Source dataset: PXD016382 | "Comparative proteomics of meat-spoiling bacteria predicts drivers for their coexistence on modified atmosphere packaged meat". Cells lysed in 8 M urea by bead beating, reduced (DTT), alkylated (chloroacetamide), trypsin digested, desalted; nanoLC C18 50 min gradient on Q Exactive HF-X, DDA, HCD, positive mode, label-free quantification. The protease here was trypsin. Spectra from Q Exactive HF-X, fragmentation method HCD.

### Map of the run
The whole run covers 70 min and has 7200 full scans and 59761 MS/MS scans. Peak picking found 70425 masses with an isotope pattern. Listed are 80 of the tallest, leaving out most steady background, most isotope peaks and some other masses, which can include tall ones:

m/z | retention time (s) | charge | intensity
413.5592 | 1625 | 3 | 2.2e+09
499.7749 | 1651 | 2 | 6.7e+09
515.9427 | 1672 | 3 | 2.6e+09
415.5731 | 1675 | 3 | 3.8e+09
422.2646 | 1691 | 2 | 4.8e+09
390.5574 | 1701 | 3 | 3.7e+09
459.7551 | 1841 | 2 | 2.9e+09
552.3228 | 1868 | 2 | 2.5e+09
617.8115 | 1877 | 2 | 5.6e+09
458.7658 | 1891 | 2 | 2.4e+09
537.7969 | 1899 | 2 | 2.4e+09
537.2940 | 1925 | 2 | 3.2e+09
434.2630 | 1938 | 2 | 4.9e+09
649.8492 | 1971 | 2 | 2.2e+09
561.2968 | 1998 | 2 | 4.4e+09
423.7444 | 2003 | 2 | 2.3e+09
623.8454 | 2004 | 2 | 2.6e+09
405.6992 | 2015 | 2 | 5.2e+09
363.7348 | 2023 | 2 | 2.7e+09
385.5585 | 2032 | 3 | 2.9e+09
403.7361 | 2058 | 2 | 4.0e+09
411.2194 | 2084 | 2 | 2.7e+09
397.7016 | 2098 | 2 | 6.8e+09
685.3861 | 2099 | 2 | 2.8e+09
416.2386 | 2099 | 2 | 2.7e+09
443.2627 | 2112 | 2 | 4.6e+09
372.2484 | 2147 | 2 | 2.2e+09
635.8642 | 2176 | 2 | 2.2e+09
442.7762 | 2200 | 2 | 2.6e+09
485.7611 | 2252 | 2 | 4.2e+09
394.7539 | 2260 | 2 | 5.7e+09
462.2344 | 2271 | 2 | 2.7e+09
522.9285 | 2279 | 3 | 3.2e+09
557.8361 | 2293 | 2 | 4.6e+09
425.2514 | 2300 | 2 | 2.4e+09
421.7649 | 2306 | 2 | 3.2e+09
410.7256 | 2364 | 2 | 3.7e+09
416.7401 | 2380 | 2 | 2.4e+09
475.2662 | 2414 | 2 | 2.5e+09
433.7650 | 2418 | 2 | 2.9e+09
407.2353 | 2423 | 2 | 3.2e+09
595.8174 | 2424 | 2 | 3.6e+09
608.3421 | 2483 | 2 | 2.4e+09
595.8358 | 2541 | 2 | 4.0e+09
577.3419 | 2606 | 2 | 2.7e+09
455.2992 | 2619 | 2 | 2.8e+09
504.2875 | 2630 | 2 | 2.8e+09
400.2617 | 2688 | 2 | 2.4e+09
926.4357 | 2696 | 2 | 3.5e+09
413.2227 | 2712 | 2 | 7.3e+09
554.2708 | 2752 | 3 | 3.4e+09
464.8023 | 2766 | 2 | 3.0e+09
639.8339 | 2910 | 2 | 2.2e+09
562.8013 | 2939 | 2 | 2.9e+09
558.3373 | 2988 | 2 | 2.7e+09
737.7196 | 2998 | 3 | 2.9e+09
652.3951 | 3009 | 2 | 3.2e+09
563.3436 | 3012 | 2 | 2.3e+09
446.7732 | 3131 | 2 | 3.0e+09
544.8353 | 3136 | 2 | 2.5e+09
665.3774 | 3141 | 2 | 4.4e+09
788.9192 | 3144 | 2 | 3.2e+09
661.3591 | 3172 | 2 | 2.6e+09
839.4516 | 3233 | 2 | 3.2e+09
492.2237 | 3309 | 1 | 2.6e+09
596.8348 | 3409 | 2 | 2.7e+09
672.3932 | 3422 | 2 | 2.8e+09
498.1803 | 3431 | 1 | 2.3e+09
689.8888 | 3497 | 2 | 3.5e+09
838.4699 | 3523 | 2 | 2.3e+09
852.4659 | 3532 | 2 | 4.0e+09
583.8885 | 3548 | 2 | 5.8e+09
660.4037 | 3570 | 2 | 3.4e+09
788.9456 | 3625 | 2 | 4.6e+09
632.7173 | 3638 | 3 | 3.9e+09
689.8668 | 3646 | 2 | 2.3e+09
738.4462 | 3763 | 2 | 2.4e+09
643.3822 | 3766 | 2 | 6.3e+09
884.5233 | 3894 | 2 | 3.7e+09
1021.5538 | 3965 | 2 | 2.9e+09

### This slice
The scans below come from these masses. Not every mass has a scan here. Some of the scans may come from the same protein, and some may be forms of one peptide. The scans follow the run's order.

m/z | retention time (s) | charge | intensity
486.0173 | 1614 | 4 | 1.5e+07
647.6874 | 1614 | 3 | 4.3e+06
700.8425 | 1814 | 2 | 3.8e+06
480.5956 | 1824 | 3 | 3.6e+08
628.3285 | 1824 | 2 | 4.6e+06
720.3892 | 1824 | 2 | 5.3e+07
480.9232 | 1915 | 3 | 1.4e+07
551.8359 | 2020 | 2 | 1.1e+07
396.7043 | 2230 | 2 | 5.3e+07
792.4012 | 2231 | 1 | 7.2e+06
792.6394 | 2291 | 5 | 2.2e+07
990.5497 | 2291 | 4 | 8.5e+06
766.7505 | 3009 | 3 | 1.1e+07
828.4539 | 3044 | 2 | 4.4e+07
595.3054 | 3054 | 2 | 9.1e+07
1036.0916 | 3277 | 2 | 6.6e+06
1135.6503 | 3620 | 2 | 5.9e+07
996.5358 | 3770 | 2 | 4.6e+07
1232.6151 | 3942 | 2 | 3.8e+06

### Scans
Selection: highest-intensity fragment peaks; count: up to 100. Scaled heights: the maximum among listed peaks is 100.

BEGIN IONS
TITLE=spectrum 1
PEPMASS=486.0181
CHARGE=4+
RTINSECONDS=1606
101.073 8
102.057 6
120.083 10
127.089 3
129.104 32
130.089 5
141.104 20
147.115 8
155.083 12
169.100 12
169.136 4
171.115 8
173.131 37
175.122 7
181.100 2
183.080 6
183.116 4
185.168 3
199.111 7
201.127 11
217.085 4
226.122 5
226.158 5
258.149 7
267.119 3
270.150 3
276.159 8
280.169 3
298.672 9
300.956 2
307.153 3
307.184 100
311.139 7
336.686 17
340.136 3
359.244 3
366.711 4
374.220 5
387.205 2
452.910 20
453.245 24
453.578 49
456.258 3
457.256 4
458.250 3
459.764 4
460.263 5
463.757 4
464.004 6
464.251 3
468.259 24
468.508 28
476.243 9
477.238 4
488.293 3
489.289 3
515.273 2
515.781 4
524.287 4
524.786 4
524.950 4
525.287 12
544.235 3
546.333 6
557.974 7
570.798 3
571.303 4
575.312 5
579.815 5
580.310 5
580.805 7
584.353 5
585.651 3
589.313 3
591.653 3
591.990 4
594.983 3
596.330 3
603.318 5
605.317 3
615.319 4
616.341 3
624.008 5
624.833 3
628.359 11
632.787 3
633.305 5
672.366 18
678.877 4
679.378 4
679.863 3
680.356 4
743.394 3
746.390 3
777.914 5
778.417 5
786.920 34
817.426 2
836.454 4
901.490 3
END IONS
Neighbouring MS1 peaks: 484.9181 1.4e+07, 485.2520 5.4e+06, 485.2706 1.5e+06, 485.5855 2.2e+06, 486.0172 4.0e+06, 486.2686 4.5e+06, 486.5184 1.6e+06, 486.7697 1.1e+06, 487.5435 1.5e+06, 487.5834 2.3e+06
Possible peptides:
1. APTVSETPKETKPVAEEK, probability 0.99
Source protein: Endopeptidase p60 (CNY62_03815, A0A1D2L2U8)
Assignments: 102.057: immonium E, 129.104: y_1-18, 130.089: y_1-17, 141.104: a_2, 147.115: y_1, 169.100: b_2, 258.149: y_2-18, 270.150: b_3, 276.159: y_2, 336.686: y_6^2+, 468.259: y_17^4+, 468.508: y_17^4+ 13C, 476.243: y_4, 515.781: y_9^2+, 524.950: y_14^3+, 557.974: y_15^3+, 571.303: b_11^2+, 575.312: y_5, 591.653: y_16^3+, 591.990: y_16^3+ 13C, 624.008: y_17^3+, 628.359: y_11^2+, 672.366: y_6, 678.877: y_12^2+, 679.378: y_12^2+ 13C, 777.914: y_14-18^2+, 778.417: y_14-18^2+ 13C, 786.920: y_14^2+, 836.454: y_15^2+

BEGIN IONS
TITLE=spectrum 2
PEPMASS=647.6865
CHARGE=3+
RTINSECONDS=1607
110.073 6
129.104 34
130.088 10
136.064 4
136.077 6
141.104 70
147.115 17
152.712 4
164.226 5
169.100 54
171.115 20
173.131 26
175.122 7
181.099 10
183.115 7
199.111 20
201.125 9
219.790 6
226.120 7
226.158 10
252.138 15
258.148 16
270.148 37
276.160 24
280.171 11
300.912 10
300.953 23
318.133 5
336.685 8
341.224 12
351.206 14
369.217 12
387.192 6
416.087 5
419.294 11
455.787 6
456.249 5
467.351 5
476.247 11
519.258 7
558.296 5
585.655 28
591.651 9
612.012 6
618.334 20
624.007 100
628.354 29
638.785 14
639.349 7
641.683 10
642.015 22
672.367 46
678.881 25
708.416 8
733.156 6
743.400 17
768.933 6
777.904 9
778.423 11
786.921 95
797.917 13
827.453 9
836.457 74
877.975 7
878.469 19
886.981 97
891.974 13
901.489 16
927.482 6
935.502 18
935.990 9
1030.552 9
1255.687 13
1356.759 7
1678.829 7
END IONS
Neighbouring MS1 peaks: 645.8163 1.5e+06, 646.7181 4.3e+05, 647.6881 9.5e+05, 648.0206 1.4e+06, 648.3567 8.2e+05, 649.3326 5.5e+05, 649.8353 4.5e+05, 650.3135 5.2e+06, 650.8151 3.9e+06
The same neutral mass as scan 1, at another charge and at about the same time. The peaks in common include that scan's y_6, y_6^2+, y_11^2+, y_12^2+, y_14^2+, y_15^2+, y_16^3+ and y_17^3+.
Possible peptides:
1. APTVSETPKETKPVAEEK, probability 0.99
Source protein: Endopeptidase p60 (CNY62_03815, A0A1D2L2U8)
Assignments: 129.104: y_1-18, 130.088: y_1-17, 141.104: a_2, 147.115: y_1, 169.100: b_2, 171.115: int. VA, 173.131: int. TV-28, 181.099: int. PT-18, 183.115: int. TV-18, 199.111: int. PT, 201.125: int. TV, 226.158: int. PK, 252.138: b_3-18, 258.148: y_2-18, 270.148: b_3, 276.160: y_2, 318.133: int. SET, 336.685: y_6^2+, 341.224: a_4, 351.206: b_4-18, 369.217: b_4, 387.192: y_3-18, 456.249: b_5, 476.247: y_4, 591.651: y_16^3+, 624.007: y_17^3+, 628.354: y_11^2+, 641.683: prec-18^3+, 642.015: prec-17^3+, 672.367: y_6, 678.881: y_12^2+, 743.400: y_13^2+, 768.933: b_15^2+, 777.904: y_14-18^2+, 786.921: y_14^2+, 827.453: y_15-18^2+, 836.457: y_15^2+, 877.975: y_16-18^2+, 878.469: y_16-17^2+, 886.981: y_16^2+, 935.502: y_17^2+, 1030.552: y_9, 1255.687: y_11, 1356.759: y_12

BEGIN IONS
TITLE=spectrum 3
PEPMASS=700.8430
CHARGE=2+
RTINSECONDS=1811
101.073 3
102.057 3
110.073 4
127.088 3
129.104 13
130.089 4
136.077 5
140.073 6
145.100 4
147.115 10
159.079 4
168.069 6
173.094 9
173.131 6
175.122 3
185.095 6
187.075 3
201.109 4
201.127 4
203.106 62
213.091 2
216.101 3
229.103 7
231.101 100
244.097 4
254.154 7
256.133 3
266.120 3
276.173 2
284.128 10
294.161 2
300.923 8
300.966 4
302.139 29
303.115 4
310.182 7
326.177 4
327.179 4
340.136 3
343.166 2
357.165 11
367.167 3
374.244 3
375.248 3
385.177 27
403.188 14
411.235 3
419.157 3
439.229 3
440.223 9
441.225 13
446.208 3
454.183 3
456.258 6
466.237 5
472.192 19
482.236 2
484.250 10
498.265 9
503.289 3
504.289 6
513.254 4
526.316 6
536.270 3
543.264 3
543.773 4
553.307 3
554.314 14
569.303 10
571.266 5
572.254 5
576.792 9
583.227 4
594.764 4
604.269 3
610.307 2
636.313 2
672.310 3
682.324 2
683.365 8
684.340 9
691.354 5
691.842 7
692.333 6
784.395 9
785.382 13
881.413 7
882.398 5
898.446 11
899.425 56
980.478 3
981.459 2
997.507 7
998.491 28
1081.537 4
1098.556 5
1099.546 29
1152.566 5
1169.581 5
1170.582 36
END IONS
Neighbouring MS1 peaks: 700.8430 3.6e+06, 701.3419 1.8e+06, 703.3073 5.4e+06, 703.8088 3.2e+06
Possible peptides:
1. TEATVNTN[Deamidated]ASTYK, probability 0.98
Source protein: Endopeptidase p60 (CNY62_03815, A0A1D2L2U8)
Assignments: 102.057: immonium E, 129.104: y_1-18, 130.089: y_1-17, 136.077: immonium Y, 145.100: int. AT-28, 147.115: y_1, 159.079: int. AS, 173.094: int. AT, 173.131: int. TV-28, 187.075: int. N[Deamidated]A, 201.127: int. TV, 203.106: a_2, 213.091: b_2-18, 216.101: int. NT, 231.101: b_2, 284.128: b_3-18, 302.139: b_3, 310.182: y_2, 385.177: b_4-18, 403.188: b_4, 411.235: y_3, 484.250: b_5-18, 498.265: y_4, 569.303: y_5, 576.792: y_11-18^2+, 691.842: prec-18^2+, 692.333: prec-17^2+, 785.382: y_7, 881.413: y_8-18, 882.398: y_8-17, 899.425: y_8, 980.478: y_9-18, 998.491: y_9, 1081.537: y_10-18, 1099.546: y_10, 1152.566: y_11-18, 1170.582: y_11

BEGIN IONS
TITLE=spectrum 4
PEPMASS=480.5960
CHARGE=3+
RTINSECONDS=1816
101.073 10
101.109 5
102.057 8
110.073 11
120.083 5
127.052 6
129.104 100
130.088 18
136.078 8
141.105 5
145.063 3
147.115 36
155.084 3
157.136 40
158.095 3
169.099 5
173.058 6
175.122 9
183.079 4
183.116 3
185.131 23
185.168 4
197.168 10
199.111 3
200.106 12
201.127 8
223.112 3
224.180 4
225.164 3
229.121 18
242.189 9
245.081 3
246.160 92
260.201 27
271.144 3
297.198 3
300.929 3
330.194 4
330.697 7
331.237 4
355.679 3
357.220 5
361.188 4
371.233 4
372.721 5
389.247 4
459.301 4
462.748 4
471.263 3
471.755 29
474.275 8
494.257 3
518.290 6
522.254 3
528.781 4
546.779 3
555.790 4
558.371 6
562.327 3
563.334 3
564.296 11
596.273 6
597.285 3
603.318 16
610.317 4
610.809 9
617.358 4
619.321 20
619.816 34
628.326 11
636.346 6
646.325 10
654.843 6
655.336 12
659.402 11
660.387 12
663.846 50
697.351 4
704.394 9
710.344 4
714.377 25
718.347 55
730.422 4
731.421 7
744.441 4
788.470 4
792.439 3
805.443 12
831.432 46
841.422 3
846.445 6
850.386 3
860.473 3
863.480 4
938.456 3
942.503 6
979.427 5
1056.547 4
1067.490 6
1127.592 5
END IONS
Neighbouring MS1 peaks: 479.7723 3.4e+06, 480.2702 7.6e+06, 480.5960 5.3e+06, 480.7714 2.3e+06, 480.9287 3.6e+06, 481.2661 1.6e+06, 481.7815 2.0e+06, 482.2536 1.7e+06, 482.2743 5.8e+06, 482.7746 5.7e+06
Possible peptides:
1. IAQANHTSVEELK, probability 0.99
Source protein: Endopeptidase p60 (CNY62_03815, A0A1D2L2U8)
Assignments: 101.073: immonium Q, 101.109: immonium K, 102.057: immonium E, 110.073: immonium H, 129.104: y_1-18, 130.088: y_1-17, 147.115: y_1, 157.136: a_2, 185.131: b_2, 242.189: y_2-18, 260.201: y_2, 271.144: int. AQA, 371.233: y_3-18, 389.247: y_3, 462.748: y_8-18^2+, 471.755: y_8^2+, 518.290: y_4, 528.781: y_9^2+, 564.296: y_10^2+, 617.358: y_5, 619.321: y_11-18^2+, 619.816: y_11-17^2+, 628.326: y_11^2+, 654.843: y_12-18^2+, 655.336: y_12-17^2+, 663.846: y_12^2+, 704.394: y_6, 805.443: y_7, 942.503: y_8, 1056.547: y_9, 1127.592: y_10

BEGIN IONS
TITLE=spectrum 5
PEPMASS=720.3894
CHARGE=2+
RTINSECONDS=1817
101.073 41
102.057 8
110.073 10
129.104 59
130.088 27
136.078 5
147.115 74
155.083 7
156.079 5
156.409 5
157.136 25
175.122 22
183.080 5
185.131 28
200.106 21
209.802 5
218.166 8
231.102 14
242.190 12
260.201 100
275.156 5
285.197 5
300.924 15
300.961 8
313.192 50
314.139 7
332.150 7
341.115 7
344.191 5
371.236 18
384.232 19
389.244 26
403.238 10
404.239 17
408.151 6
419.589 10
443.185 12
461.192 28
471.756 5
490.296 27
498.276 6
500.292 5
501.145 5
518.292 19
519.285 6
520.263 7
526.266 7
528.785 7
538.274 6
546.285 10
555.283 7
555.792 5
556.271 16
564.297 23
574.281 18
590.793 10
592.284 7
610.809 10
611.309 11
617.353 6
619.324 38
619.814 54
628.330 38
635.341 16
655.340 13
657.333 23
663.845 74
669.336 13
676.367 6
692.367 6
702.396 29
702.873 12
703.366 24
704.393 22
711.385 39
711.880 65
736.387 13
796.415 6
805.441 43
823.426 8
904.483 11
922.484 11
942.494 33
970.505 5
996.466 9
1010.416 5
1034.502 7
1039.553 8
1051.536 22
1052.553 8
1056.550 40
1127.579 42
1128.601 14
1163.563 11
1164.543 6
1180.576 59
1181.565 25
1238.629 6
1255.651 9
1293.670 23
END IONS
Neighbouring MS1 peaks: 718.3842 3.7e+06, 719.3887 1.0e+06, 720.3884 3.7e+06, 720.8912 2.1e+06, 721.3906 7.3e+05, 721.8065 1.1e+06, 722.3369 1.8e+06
Same neutral mass as scan 4, at another charge and at about the same time. Recurring here: that scan's y_8, y_8^2+, y_9, y_9^2+, y_10, y_10^2+, y_11^2+ and y_12^2+.
Possible peptides:
1. IAQANHTSVEELK, probability 0.99
Source protein: Endopeptidase p60 (CNY62_03815, A0A1D2L2U8)
Assignments: 101.073: immonium Q, 102.057: immonium E, 110.073: immonium H, 129.104: y_1-18, 130.088: y_1-17, 147.115: y_1, 157.136: a_2, 185.131: b_2, 200.106: int. AQ, 242.190: y_2-18, 260.201: y_2, 285.197: a_3, 313.192: b_3, 344.191: y_6-17^2+, 371.236: y_3-18, 384.232: b_4, 389.244: y_3, 471.756: y_8^2+, 498.276: b_5, 518.292: y_4, 520.263: y_9-17^2+, 526.266: b_10^2+, 528.785: y_9^2+, 564.297: y_10^2+, 590.793: b_11^2+, 617.353: y_5, 619.324: y_11-18^2+, 619.814: y_11-17^2+, 628.330: y_11^2+, 635.341: b_6, 655.340: y_12-17^2+, 663.845: y_12^2+, 704.393: y_6, 711.385: prec-18^2+, 711.880: prec-17^2+, 736.387: b_7, 805.441: y_7, 823.426: b_8, 904.483: b_9-18, 922.484: b_9, 942.494: y_8, 1034.502: b_10-17, 1051.536: b_10, 1056.550: y_9, 1127.579: y_10, 1163.563: b_11-17, 1180.576: b_11, 1238.629: y_11-17, 1255.651: y_11, 1293.670: b_12

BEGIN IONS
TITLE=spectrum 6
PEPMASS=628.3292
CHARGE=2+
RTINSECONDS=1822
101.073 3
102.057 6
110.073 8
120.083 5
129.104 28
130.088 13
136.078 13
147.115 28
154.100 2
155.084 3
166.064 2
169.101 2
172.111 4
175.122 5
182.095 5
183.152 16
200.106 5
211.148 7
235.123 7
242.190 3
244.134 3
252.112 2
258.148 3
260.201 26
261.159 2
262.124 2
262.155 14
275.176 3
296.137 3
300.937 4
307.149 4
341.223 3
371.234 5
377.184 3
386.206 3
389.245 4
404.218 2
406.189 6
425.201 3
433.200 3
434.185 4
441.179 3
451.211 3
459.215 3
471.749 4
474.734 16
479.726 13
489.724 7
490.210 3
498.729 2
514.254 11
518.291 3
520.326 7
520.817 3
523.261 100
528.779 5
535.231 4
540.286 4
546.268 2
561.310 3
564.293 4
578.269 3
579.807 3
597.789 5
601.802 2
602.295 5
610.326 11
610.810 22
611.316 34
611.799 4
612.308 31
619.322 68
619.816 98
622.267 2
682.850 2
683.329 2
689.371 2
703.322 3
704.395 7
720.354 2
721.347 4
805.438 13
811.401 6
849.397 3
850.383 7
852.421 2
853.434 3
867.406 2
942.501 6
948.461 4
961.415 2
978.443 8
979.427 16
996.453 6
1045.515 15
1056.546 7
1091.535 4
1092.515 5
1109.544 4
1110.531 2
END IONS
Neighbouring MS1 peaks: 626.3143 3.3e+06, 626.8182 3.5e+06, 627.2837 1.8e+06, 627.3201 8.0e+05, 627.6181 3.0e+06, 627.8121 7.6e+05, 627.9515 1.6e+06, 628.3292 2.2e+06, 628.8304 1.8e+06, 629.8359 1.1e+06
Compared with scan 5, the neutral mass is about 184.12 Da lighter. The two peak together, so the shorter may have broken off the longer in the ion source. Recurring here: scan 5's y_4, y_6, y_7, y_8, y_8^2+, y_9, y_9^2+ and y_10^2+. Moved by the same mass, divided by the ion's charge: that scan's b_4 to 200.106 (b_2 here), b_6 to 451.211 (b_4 here), b_10 to 867.406 (b_8 here), b_11 to 996.453 (b_9 here), b_11^2+ to 498.729 (b_9^2+ here).
Possible peptides:
1. QANHTSVEELK, probability 0.99
Source protein: Endopeptidase p60 (CNY62_03815, A0A1D2L2U8)
Assignments: 101.073: a_1, 102.057: immonium E, 110.073: immonium H, 129.104: y_1-18, 130.088: y_1-17, 147.115: y_1, 172.111: a_2, 182.095: b_2-18, 200.106: b_2, 242.190: y_2-18, 252.112: int. NH, 260.201: y_2, 296.137: b_3-18, 371.234: y_3-18, 389.245: y_3, 425.201: b_8-18^2+, 433.200: b_4-18, 434.185: b_4-17, 451.211: b_4, 471.749: y_8^2+, 489.724: b_9-18^2+, 498.729: b_9^2+, 518.291: y_4, 528.779: y_9^2+, 535.231: b_5-17, 546.268: b_10-18^2+, 564.293: y_10^2+, 619.322: prec-18^2+, 619.816: prec-17^2+, 622.267: b_6-17, 704.395: y_6, 720.354: b_7-18, 805.438: y_7, 849.397: b_8-18, 850.383: b_8-17, 867.406: b_8, 942.501: y_8, 978.443: b_9-18, 979.427: b_9-17, 996.453: b_9, 1056.546: y_9, 1091.535: b_10-18, 1092.515: b_10-17, 1109.544: b_10

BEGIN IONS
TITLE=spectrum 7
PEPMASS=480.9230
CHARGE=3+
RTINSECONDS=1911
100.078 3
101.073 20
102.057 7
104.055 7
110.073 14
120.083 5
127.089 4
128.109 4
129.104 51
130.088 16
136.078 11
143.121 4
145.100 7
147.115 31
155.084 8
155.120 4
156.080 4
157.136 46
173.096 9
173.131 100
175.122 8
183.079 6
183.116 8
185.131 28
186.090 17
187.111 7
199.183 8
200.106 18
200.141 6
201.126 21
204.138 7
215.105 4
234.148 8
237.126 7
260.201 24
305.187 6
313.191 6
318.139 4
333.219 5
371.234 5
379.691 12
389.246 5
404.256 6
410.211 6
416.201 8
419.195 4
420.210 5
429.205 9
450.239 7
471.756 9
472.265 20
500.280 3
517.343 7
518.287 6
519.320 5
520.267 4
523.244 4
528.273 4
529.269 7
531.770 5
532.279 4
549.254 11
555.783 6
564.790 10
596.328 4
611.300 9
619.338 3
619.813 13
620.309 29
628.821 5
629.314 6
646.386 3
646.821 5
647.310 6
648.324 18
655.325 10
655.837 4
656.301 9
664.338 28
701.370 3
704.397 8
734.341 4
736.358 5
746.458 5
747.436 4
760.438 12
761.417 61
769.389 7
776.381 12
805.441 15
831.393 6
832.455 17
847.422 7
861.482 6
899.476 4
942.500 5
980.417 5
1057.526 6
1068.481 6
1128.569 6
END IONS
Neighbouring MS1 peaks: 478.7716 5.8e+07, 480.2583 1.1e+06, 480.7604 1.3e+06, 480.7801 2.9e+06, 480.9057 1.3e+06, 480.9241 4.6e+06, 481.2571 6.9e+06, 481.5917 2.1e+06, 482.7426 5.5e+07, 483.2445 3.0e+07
Compared with scan 4, the neutral mass is about 0.98 Da heavier. Recurring here: that scan's y_1, y_2, y_3, y_4, y_6, y_7, y_8 and y_8^2+. Shifted by that mass, divided by the ion's charge: that scan's y_9 to 1057.526, y_9^2+ to 529.269, y_10 to 1128.569, y_10^2+ to 564.790, y_11^2+ to 628.821.
Possible peptides:
1. IAQAN[Deamidated]HTSVEELK, probability 0.99
Source protein: Endopeptidase p60 (CNY62_03815, A0A1D2L2U8)
Assignments: 101.073: immonium Q, 102.057: immonium E, 110.073: immonium H, 129.104: y_1-18, 130.088: y_1-17, 147.115: y_1, 157.136: a_2, 185.131: b_2, 260.201: y_2, 313.191: b_3, 371.234: y_3-18, 389.246: y_3, 471.756: y_8^2+, 500.280: y_4-18, 518.287: y_4, 520.267: y_9-18^2+, 529.269: y_9^2+, 555.783: y_10-18^2+, 564.790: y_10^2+, 619.813: y_11-18^2+, 620.309: y_11-17^2+, 628.821: y_11^2+, 664.338: y_12^2+, 704.397: y_6, 805.441: y_7, 942.500: y_8, 1057.526: y_9, 1128.569: y_10

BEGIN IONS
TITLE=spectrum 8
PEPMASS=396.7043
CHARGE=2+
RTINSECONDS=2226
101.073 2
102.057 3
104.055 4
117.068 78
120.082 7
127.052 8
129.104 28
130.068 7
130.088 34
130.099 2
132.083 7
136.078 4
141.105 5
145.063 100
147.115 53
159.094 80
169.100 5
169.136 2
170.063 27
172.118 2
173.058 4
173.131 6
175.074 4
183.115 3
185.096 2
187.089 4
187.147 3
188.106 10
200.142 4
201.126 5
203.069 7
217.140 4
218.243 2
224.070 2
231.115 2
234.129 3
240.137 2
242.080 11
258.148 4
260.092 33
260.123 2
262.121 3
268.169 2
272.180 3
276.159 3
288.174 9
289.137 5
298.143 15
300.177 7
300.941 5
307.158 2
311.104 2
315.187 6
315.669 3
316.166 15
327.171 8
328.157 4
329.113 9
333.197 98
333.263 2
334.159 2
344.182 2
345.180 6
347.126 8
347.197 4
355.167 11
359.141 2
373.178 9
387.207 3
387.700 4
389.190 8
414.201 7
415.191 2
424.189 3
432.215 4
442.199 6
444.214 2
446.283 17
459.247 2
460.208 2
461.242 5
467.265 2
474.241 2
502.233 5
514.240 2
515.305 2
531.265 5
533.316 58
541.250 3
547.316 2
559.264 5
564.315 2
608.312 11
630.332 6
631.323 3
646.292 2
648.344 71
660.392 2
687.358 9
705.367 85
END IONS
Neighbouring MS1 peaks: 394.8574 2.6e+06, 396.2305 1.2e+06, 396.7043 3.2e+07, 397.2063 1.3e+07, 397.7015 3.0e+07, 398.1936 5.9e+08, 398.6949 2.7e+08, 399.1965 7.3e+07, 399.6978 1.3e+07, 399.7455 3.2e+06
Possible peptides:
1. SGDSLWK, probability 0.99
Source protein: Endopeptidase p60 (CNY62_03815, A0A1D2L2U8)
Assignments: 117.068: a_2, 127.052: b_2-18, 129.104: y_1-18, 130.088: y_1-17, 145.063: b_2, 147.115: y_1, 159.094: immonium W, 173.058: int. GD, 173.131: int. SL-28, 175.074: int. DS-28, 183.115: int. SL-18, 201.126: int. SL, 203.069: int. DS, 242.080: b_3-18, 260.092: b_3, 272.180: int. LW-28, 300.177: int. LW, 315.187: y_2-18, 315.669: y_5-18^2+, 329.113: b_4-18, 333.197: y_2, 344.182: y_6-18^2+, 347.126: b_4, 373.178: int. GDSL, 387.207: int. SLW, 387.700: prec-18^2+, 432.215: a_5, 442.199: b_5-18, 446.283: y_3, 460.208: b_5, 515.305: y_4-18, 533.316: y_4, 630.332: y_5-18, 631.323: y_5-17, 646.292: b_6, 648.344: y_5, 687.358: y_6-18, 705.367: y_6

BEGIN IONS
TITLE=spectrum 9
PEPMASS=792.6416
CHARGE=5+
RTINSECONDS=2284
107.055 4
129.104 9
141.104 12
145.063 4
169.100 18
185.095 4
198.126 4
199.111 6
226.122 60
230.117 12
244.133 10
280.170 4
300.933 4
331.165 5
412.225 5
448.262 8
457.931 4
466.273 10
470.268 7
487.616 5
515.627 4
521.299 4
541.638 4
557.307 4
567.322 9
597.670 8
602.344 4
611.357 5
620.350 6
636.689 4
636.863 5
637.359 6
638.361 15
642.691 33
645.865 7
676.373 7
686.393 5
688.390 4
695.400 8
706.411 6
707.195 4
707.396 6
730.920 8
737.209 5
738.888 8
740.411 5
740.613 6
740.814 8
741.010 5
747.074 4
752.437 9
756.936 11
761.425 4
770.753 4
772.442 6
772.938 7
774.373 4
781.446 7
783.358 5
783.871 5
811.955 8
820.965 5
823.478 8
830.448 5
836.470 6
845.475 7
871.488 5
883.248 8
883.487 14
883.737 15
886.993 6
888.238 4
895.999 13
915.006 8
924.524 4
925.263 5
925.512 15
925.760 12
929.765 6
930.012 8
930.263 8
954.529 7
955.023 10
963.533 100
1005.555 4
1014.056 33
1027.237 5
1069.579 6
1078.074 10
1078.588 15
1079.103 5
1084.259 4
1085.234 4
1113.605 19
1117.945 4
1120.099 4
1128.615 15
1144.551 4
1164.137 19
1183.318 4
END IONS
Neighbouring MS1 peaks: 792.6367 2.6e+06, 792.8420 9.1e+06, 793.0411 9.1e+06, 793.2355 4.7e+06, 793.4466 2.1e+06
Possible peptides:
1. GSVPAPTVTAPKPTQTVATQTPSTQTVAKPSVSASTHTVK, probability 0.90
Source protein: Endopeptidase p60 (CNY62_03815, A0A1D2L2U8)
Assignments: 129.104: y_1-18, 141.104: int. PA-28, 145.063: b_2, 169.100: int. PA, 185.095: int. PS, 199.111: int. PT, 226.122: b_3-18, 230.117: int. TQ, 244.133: b_3, 331.165: int. TQT, 412.225: b_5, 466.273: int. PAPTV, 470.268: int. PTVTA, 557.307: y_11^2+, 567.322: int. PAPTVT, 602.344: b_13^2+, 642.691: y_19^3+, 676.373: y_20^3+, 706.411: y_14^2+, 756.936: y_15^2+, 811.955: y_16-18^2+, 820.965: y_16^2+, 830.448: y_8, 871.488: y_17^2+, 915.006: y_18^2+, 954.529: y_19-18^2+, 955.023: y_19-17^2+, 963.533: y_19^2+, 1014.056: y_20^2+, 1069.579: y_21-17^2+, 1084.259: y_32^3+, 1113.605: y_11, 1120.099: y_22-17^2+, 1128.615: y_22^2+, 1164.137: y_23^2+, 1183.318: y_35^3+

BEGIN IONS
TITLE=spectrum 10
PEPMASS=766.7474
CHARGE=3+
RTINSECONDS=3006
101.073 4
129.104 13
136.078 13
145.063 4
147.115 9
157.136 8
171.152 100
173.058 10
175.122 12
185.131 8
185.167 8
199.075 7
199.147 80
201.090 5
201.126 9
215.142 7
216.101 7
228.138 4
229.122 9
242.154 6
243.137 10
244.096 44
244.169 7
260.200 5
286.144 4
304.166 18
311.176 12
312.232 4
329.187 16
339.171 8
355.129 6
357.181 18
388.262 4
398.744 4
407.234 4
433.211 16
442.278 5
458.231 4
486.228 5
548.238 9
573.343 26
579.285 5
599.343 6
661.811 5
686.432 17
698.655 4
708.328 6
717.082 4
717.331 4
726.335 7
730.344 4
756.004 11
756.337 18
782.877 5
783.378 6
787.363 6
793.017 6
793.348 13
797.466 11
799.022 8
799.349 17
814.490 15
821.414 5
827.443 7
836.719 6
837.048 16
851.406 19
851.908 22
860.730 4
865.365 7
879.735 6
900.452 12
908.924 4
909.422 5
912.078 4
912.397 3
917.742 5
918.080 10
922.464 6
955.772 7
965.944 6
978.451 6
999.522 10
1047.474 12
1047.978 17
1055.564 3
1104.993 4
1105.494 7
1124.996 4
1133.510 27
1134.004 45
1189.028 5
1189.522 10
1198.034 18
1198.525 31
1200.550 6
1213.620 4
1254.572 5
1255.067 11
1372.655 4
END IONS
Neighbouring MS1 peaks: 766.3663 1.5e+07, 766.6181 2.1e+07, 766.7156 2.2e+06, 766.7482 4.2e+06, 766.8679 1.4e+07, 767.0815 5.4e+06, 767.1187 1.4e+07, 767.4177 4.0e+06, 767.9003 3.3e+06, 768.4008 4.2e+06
Possible peptides:
1. DLKEINNLDSDNIQIGQQLK, probability 0.90
Source protein: Endopeptidase p60 (CNY62_03815, A0A1D2L2U8)
Assignments: 101.073: immonium Q, 129.104: y_1-18, 147.115: y_1, 201.126: a_2, 229.122: b_2, 260.200: y_2, 388.262: y_3, 573.343: y_5, 599.343: b_5, 686.432: y_6, 797.466: y_7-17, 814.490: y_7, 827.443: b_7

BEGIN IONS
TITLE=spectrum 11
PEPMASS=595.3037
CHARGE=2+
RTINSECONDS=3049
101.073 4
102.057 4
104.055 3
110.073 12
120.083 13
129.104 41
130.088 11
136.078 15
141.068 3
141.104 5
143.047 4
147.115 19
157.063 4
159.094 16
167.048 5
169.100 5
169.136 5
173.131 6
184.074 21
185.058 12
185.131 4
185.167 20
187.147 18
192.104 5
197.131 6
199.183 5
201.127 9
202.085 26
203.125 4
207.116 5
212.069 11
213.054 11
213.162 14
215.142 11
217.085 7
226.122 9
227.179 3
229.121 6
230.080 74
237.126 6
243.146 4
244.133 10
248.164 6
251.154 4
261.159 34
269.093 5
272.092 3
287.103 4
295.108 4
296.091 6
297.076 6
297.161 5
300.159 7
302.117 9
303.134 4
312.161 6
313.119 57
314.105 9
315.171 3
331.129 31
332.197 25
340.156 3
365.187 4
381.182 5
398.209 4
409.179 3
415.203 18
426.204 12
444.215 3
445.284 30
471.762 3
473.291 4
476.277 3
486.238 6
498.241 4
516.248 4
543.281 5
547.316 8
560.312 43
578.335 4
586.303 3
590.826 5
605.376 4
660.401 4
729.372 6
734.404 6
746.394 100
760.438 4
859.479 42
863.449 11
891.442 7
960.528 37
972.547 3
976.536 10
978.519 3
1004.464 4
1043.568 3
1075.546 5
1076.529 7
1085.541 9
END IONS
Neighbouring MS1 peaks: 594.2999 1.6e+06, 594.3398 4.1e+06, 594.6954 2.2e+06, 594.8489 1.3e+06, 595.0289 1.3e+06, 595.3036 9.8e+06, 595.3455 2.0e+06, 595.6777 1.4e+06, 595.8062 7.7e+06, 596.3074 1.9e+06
Possible peptides:
1. NDTLWDLANK, probability 0.99
Source protein: Endopeptidase p60 (CNY62_03815, A0A1D2L2U8)
Assignments: 129.104: y_1-18, 130.088: y_1-17, 147.115: y_1, 159.094: immonium W, 185.131: int. LA, 187.147: int. TL-28, 197.131: int. TL-18, 201.127: int. DL-28, 202.085: a_2, 212.069: b_2-18, 213.054: b_2-17, 215.142: int. TL, 217.085: int. DT, 229.121: int. DL, 230.080: b_2, 244.133: y_2-17, 261.159: y_2, 300.159: int. DLA, 302.117: int. WD, 303.134: a_3, 313.119: b_3-18, 314.105: b_3-17, 315.171: y_3-17, 331.129: b_3, 332.197: y_3, 365.187: y_6-17^2+, 415.203: int. LWD, 426.204: b_4-18, 444.215: b_4, 445.284: y_4, 471.762: y_8-18^2+, 543.281: y_5-17, 560.312: y_5, 586.303: prec-18^2+, 729.372: y_6-17, 746.394: y_6, 859.479: y_7, 960.528: y_8
Probably mixed in: VLIENFGIQR, 2+, precursor 594.85. Ions: 213.162: b_2, 473.291: y_4, 734.404: y_6, 863.449: y_7, 976.536: y_8

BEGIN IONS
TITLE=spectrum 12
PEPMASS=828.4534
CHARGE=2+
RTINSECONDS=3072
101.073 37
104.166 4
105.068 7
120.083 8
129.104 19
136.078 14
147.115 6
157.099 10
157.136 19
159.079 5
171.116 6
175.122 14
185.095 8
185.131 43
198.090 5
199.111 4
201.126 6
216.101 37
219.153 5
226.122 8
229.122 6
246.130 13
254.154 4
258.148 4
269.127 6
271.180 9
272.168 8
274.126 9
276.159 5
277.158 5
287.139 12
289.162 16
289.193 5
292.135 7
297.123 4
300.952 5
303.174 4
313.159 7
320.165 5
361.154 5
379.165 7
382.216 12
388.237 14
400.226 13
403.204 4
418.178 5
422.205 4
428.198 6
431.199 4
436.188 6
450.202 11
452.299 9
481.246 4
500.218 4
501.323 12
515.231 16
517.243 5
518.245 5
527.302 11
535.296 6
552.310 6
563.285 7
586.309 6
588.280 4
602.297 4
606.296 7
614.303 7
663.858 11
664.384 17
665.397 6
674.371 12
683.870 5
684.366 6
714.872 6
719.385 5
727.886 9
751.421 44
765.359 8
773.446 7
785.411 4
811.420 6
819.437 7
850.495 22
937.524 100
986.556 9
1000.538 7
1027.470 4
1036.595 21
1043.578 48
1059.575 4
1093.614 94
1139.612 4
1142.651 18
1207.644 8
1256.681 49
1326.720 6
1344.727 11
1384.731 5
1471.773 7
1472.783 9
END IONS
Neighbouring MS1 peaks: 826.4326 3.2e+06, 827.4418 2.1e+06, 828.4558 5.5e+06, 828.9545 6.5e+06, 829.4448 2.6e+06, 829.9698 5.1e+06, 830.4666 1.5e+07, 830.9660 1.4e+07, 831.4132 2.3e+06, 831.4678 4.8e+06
Possible peptides:
1. IASQYGVSVSYLVNR, probability 0.99
Source protein: Endopeptidase p60 (CNY62_03815, A0A1D2L2U8)
Assignments: 101.073: immonium Q, 129.104: int. GV-28, 136.078: immonium Y, 157.099: int. GV, 157.136: a_2, 159.079: int. AS, 175.122: y_1, 185.131: b_2, 198.090: int. SQ-18, 216.101: int. SQ, 254.154: b_3-18, 269.127: int. ASQ-18, 272.168: b_3, 277.158: int. YL, 287.139: int. ASQ, 289.162: y_2, 292.135: int. QY, 320.165: int. YGV, 361.154: int. SQY-18, 379.165: int. SQY, 382.216: b_4-18, 388.237: y_3, 400.226: b_4, 436.188: int. SQYG, 450.202: int. ASQY, 501.323: y_4, 535.296: a_5, 563.285: b_5, 602.297: b_6-18, 664.384: y_5, 683.870: y_12-18^2+, 684.366: y_12-17^2+, 719.385: b_7, 727.886: y_13-17^2+, 751.421: y_6, 819.437: prec-18^2+, 850.495: y_7, 937.524: y_8, 1036.595: y_9, 1093.614: y_10, 1256.681: y_11, 1384.731: y_12, 1471.773: y_13, 1472.783: y_13 13C

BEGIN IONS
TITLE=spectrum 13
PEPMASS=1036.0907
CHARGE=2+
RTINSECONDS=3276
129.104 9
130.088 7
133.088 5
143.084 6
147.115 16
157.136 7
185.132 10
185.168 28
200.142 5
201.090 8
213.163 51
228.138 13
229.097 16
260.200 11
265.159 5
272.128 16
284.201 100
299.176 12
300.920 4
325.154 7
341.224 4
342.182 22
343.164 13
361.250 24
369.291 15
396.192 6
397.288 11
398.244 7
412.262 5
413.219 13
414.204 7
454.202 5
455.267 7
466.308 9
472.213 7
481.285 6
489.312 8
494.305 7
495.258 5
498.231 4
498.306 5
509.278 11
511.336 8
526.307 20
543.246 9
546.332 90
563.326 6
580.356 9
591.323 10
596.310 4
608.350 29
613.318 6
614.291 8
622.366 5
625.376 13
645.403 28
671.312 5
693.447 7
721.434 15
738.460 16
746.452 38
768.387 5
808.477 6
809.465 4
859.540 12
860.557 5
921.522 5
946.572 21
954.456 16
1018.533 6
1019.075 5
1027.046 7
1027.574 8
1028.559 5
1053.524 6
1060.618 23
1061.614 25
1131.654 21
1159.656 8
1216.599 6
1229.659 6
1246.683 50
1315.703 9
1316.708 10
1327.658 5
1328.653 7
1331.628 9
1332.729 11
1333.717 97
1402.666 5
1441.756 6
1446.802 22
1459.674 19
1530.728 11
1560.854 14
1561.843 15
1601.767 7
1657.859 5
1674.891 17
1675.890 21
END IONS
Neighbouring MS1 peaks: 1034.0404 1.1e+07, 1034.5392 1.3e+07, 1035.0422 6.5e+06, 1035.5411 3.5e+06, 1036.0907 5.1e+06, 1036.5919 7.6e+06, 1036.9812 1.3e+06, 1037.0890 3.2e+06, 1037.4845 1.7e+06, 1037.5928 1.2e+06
Possible peptides:
1. LVALNNLSN[Deamidated]ANSLTVGQTLK, probability 0.95
Source protein: Endopeptidase p60 (CNY62_03815, A0A1D2L2U8)
Assignments: 129.104: y_1-18, 130.088: y_1-17, 147.115: y_1, 157.136: int. AL-28, 185.132: int. AL, 185.168: a_2, 200.142: int. LN-28, 213.163: b_2, 228.138: int. LN, 229.097: int. NN, 260.200: y_2, 284.201: b_3, 299.176: int. ALN, 342.182: int. LNN, 361.250: y_3, 369.291: a_4, 397.288: b_4, 398.244: int. VALN, 413.219: int. ALNN, 455.267: int. LNNL, 489.312: y_4, 494.305: b_5-17, 511.336: b_5, 546.332: y_5, 608.350: b_6-17, 625.376: b_6, 645.403: y_6, 721.434: b_7-17, 738.460: b_7, 746.452: y_7, 859.540: y_8, 946.572: y_9, 1027.574: prec-17^2+, 1060.618: y_10, 1061.614: y_10 13C, 1131.654: y_11, 1229.659: y_12-17, 1246.683: y_12, 1315.703: y_13-18, 1316.708: y_13-18 13C, 1333.717: y_13, 1446.802: y_14, 1560.854: y_15, 1657.859: y_16-17, 1674.891: y_16, 1675.890: y_16 13C

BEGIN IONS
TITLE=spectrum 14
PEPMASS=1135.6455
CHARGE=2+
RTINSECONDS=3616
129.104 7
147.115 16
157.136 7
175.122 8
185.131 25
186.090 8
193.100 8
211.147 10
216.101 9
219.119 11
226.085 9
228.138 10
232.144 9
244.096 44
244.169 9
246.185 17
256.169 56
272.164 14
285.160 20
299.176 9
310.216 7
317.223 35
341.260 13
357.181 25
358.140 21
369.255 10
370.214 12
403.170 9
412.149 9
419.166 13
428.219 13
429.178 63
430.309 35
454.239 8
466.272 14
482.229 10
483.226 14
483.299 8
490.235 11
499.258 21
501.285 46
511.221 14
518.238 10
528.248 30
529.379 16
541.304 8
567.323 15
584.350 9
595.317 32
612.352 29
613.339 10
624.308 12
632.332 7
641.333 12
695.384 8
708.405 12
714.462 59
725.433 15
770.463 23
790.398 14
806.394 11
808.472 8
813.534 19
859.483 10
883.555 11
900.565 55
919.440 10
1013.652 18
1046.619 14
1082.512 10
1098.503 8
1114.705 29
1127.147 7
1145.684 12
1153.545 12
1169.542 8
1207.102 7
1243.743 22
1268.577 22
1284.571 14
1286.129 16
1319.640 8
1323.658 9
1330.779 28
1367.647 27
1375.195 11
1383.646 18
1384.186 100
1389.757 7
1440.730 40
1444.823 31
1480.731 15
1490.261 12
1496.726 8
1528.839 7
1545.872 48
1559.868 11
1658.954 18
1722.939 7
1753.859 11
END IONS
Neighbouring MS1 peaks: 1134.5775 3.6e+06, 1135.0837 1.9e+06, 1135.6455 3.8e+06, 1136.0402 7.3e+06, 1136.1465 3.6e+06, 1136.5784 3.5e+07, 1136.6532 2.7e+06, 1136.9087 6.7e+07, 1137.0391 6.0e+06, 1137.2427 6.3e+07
Possible peptides:
1. IAALNELTNSETLSVGQVLAVK, probability 0.99
Source protein: Endopeptidase p60 (CNY62_03815, A0A1D2L2U8)
Assignments: 129.104: y_1-18, 147.115: y_1, 157.136: a_2, 185.131: b_2, 246.185: y_2, 256.169: b_3, 285.160: int. VGQ, 299.176: int. ALN, 317.223: y_3, 341.260: a_4, 357.181: int. LNE, 369.255: b_4, 370.214: int. AALN, 428.219: int. ALNE, 430.309: y_4, 466.272: b_5-17, 483.299: b_5, 529.379: y_5, 595.317: b_6-17, 708.405: b_7-17, 714.462: y_7, 725.433: b_7, 808.472: b_8-18, 813.534: y_8, 900.565: y_9, 1013.652: y_10, 1114.705: y_11, 1127.147: prec-17^2+, 1243.743: y_12, 1330.779: y_13, 1440.730: b_14-17, 1444.823: y_14, 1528.839: y_15-17, 1545.872: y_15, 1658.954: y_16
Probably mixed in: MVDGVC[Carbamidomethyl]LIVDAYEGTM[Oxidation]PQTR, 2+, precursor 1136.04. Ions: 175.122: y_1, 403.170: b_4, 501.285: y_4, 806.394: y_7, 1098.503: y_9, 1169.542: y_10, 1284.571: y_11, 1383.646: y_12, 1496.726: y_13

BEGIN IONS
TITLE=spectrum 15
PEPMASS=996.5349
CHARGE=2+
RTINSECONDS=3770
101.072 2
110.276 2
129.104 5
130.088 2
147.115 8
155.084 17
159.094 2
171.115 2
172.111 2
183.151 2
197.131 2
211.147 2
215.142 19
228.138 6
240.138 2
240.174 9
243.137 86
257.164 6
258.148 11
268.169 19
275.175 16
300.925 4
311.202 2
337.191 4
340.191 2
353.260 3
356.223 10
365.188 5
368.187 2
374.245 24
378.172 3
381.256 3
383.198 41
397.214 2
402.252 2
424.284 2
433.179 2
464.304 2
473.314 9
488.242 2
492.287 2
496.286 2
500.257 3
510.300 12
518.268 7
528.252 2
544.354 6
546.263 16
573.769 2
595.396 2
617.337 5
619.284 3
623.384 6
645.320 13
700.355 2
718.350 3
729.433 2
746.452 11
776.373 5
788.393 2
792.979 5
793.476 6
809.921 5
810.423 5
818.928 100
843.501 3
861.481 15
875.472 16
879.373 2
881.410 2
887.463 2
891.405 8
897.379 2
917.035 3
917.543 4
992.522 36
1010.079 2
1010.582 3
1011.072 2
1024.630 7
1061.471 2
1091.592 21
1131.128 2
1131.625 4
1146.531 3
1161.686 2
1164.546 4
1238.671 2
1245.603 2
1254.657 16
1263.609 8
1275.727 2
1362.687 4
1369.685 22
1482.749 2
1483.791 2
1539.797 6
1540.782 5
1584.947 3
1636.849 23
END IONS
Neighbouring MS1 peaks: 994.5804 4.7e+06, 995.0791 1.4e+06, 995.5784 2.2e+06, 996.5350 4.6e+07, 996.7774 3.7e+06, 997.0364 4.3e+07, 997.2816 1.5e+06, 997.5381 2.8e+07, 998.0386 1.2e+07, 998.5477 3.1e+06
Possible peptides:
1. LEIPGIDYVMDTTAVVQK, probability 0.99
Source protein: Endopeptidase p60 (CNY62_03815, A0A1D2L2U8)
Assignments: 101.072: immonium Q, 129.104: y_1-18, 130.088: y_1-17, 147.115: y_1, 155.084: int. PG, 171.115: int. GI, 183.151: int. IP-28, 211.147: int. IP, 215.142: a_2, 228.138: int. VQ, 243.137: b_2, 257.164: y_2-18, 258.148: y_2-17, 268.169: int. IPG, 275.175: y_2, 340.191: int. EIP, 356.223: b_3, 374.245: y_3, 378.172: int. DYV, 381.256: int. IPGI, 383.198: int. PGID, 397.214: int. EIPG, 473.314: y_4, 492.287: b_5-18, 510.300: b_5, 544.354: y_5, 546.263: int. PGIDY, 623.384: b_6, 746.452: y_7, 809.921: y_15-18^2+, 810.423: y_15-17^2+, 818.928: y_15^2+, 861.481: y_8, 875.472: y_16^2+, 992.522: y_9, 1091.592: y_10, 1254.657: y_11, 1369.685: y_12, 1539.797: y_14, 1636.849: y_15

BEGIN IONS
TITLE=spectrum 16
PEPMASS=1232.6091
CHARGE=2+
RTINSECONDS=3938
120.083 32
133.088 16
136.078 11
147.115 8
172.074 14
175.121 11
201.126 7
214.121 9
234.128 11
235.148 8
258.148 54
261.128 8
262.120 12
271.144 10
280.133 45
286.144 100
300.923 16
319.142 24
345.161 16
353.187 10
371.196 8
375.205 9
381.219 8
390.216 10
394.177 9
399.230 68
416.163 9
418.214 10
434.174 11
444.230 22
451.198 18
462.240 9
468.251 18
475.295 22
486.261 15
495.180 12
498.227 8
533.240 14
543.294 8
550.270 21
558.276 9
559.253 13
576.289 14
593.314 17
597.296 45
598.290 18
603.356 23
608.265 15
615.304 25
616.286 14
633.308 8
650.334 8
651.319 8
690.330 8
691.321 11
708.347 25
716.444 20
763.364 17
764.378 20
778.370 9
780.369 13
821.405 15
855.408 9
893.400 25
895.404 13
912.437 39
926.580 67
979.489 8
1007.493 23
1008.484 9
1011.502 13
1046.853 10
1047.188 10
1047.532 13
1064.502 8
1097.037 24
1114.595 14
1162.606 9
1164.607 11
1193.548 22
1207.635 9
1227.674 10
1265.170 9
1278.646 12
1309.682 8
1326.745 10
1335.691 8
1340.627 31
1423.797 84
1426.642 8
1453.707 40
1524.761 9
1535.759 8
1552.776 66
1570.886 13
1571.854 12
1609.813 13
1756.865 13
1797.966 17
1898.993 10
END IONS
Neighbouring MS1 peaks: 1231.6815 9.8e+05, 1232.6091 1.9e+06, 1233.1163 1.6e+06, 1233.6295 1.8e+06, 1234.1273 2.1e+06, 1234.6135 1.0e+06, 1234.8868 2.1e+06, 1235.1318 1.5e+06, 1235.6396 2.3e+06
Possible peptides:
1. IDNIHGNGWGEFLVGFGTVGNFN, probability 0.99
Source protein: Endopeptidase p60 (CNY62_03815, A0A1D2L2U8)
Assignments: 120.083: immonium F, 201.126: a_2, 258.148: int. GTV, 262.120: y_2-18, 271.144: int. VGN, 280.133: y_2, 319.142: int. GNF, 394.177: y_3, 418.214: int. VGNF, 434.174: y_4-17, 451.198: y_4, 533.240: y_5-17, 550.270: y_5, 576.289: b_5-17, 593.314: b_5, 633.308: b_6-17, 650.334: b_6, 651.319: y_6, 690.330: y_7-18, 691.321: y_7-17, 708.347: y_7, 764.378: b_7, 821.405: b_8, 855.408: y_8, 895.404: y_9-17, 912.437: y_9, 979.489: a_9, 1007.493: b_9, 1011.502: y_10, 1064.502: b_10, 1193.548: b_11, 1340.627: b_12, 1453.707: b_13, 1535.759: b_14-17, 1552.776: b_14, 1609.813: b_15, 1756.865: b_16

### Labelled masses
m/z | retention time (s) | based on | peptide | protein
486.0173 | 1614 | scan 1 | APTVSETPKETKPVAEEK | Endopeptidase p60 (A0A1D2L2U8)
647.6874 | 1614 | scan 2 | APTVSETPKETKPVAEEK | Endopeptidase p60 (A0A1D2L2U8)
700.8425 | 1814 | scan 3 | TEATVNTN[Deamidated]ASTYK | Endopeptidase p60 (A0A1D2L2U8)
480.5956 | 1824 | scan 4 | IAQANHTSVEELK | Endopeptidase p60 (A0A1D2L2U8)
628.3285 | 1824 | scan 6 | QANHTSVEELK | Endopeptidase p60 (A0A1D2L2U8)
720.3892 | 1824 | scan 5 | IAQANHTSVEELK | Endopeptidase p60 (A0A1D2L2U8)
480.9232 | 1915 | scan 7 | IAQAN[Deamidated]HTSVEELK | Endopeptidase p60 (A0A1D2L2U8)
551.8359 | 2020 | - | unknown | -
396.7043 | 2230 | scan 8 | SGDSLWK | Endopeptidase p60 (A0A1D2L2U8)
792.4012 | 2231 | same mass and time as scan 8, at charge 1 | SGDSLWK | Endopeptidase p60 (A0A1D2L2U8)
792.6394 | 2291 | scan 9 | GSVPAPTVTAPKPTQTVATQTPSTQTVAKPSVSASTHTVK | Endopeptidase p60 (A0A1D2L2U8)
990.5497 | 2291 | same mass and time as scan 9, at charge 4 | GSVPAPTVTAPKPTQTVATQTPSTQTVAKPSVSASTHTVK | Endopeptidase p60 (A0A1D2L2U8)
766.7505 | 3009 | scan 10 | DLKEINNLDSDNIQIGQQLK | Endopeptidase p60 (A0A1D2L2U8)
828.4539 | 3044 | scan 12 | IASQYGVSVSYLVNR | Endopeptidase p60 (A0A1D2L2U8)
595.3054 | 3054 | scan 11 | NDTLWDLANK | Endopeptidase p60 (A0A1D2L2U8)
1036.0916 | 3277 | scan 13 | LVALNNLSN[Deamidated]ANSLTVGQTLK | Endopeptidase p60 (A0A1D2L2U8)
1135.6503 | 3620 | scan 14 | IAALNELTNSETLSVGQVLAVK | Endopeptidase p60 (A0A1D2L2U8)
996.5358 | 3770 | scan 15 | LEIPGIDYVMDTTAVVQK | Endopeptidase p60 (A0A1D2L2U8)
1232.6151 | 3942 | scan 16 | IDNIHGNGWGEFLVGFGTVGNFN | Endopeptidase p60 (A0A1D2L2U8)

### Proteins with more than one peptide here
- Scans 1, 2, 3, 4, 5, 6, 7, 8, 9, 10, 11, 12, 13, 14, 15 and 16: 13 peptides of Endopeptidase p60 (CNY62_03815, A0A1D2L2U8). These scans cover residues 35-44, 51-70, 82-101, 117-134, 256-277, 282-312, 333-352, 355-394, 402-416 and 571-593 of its 593 residues.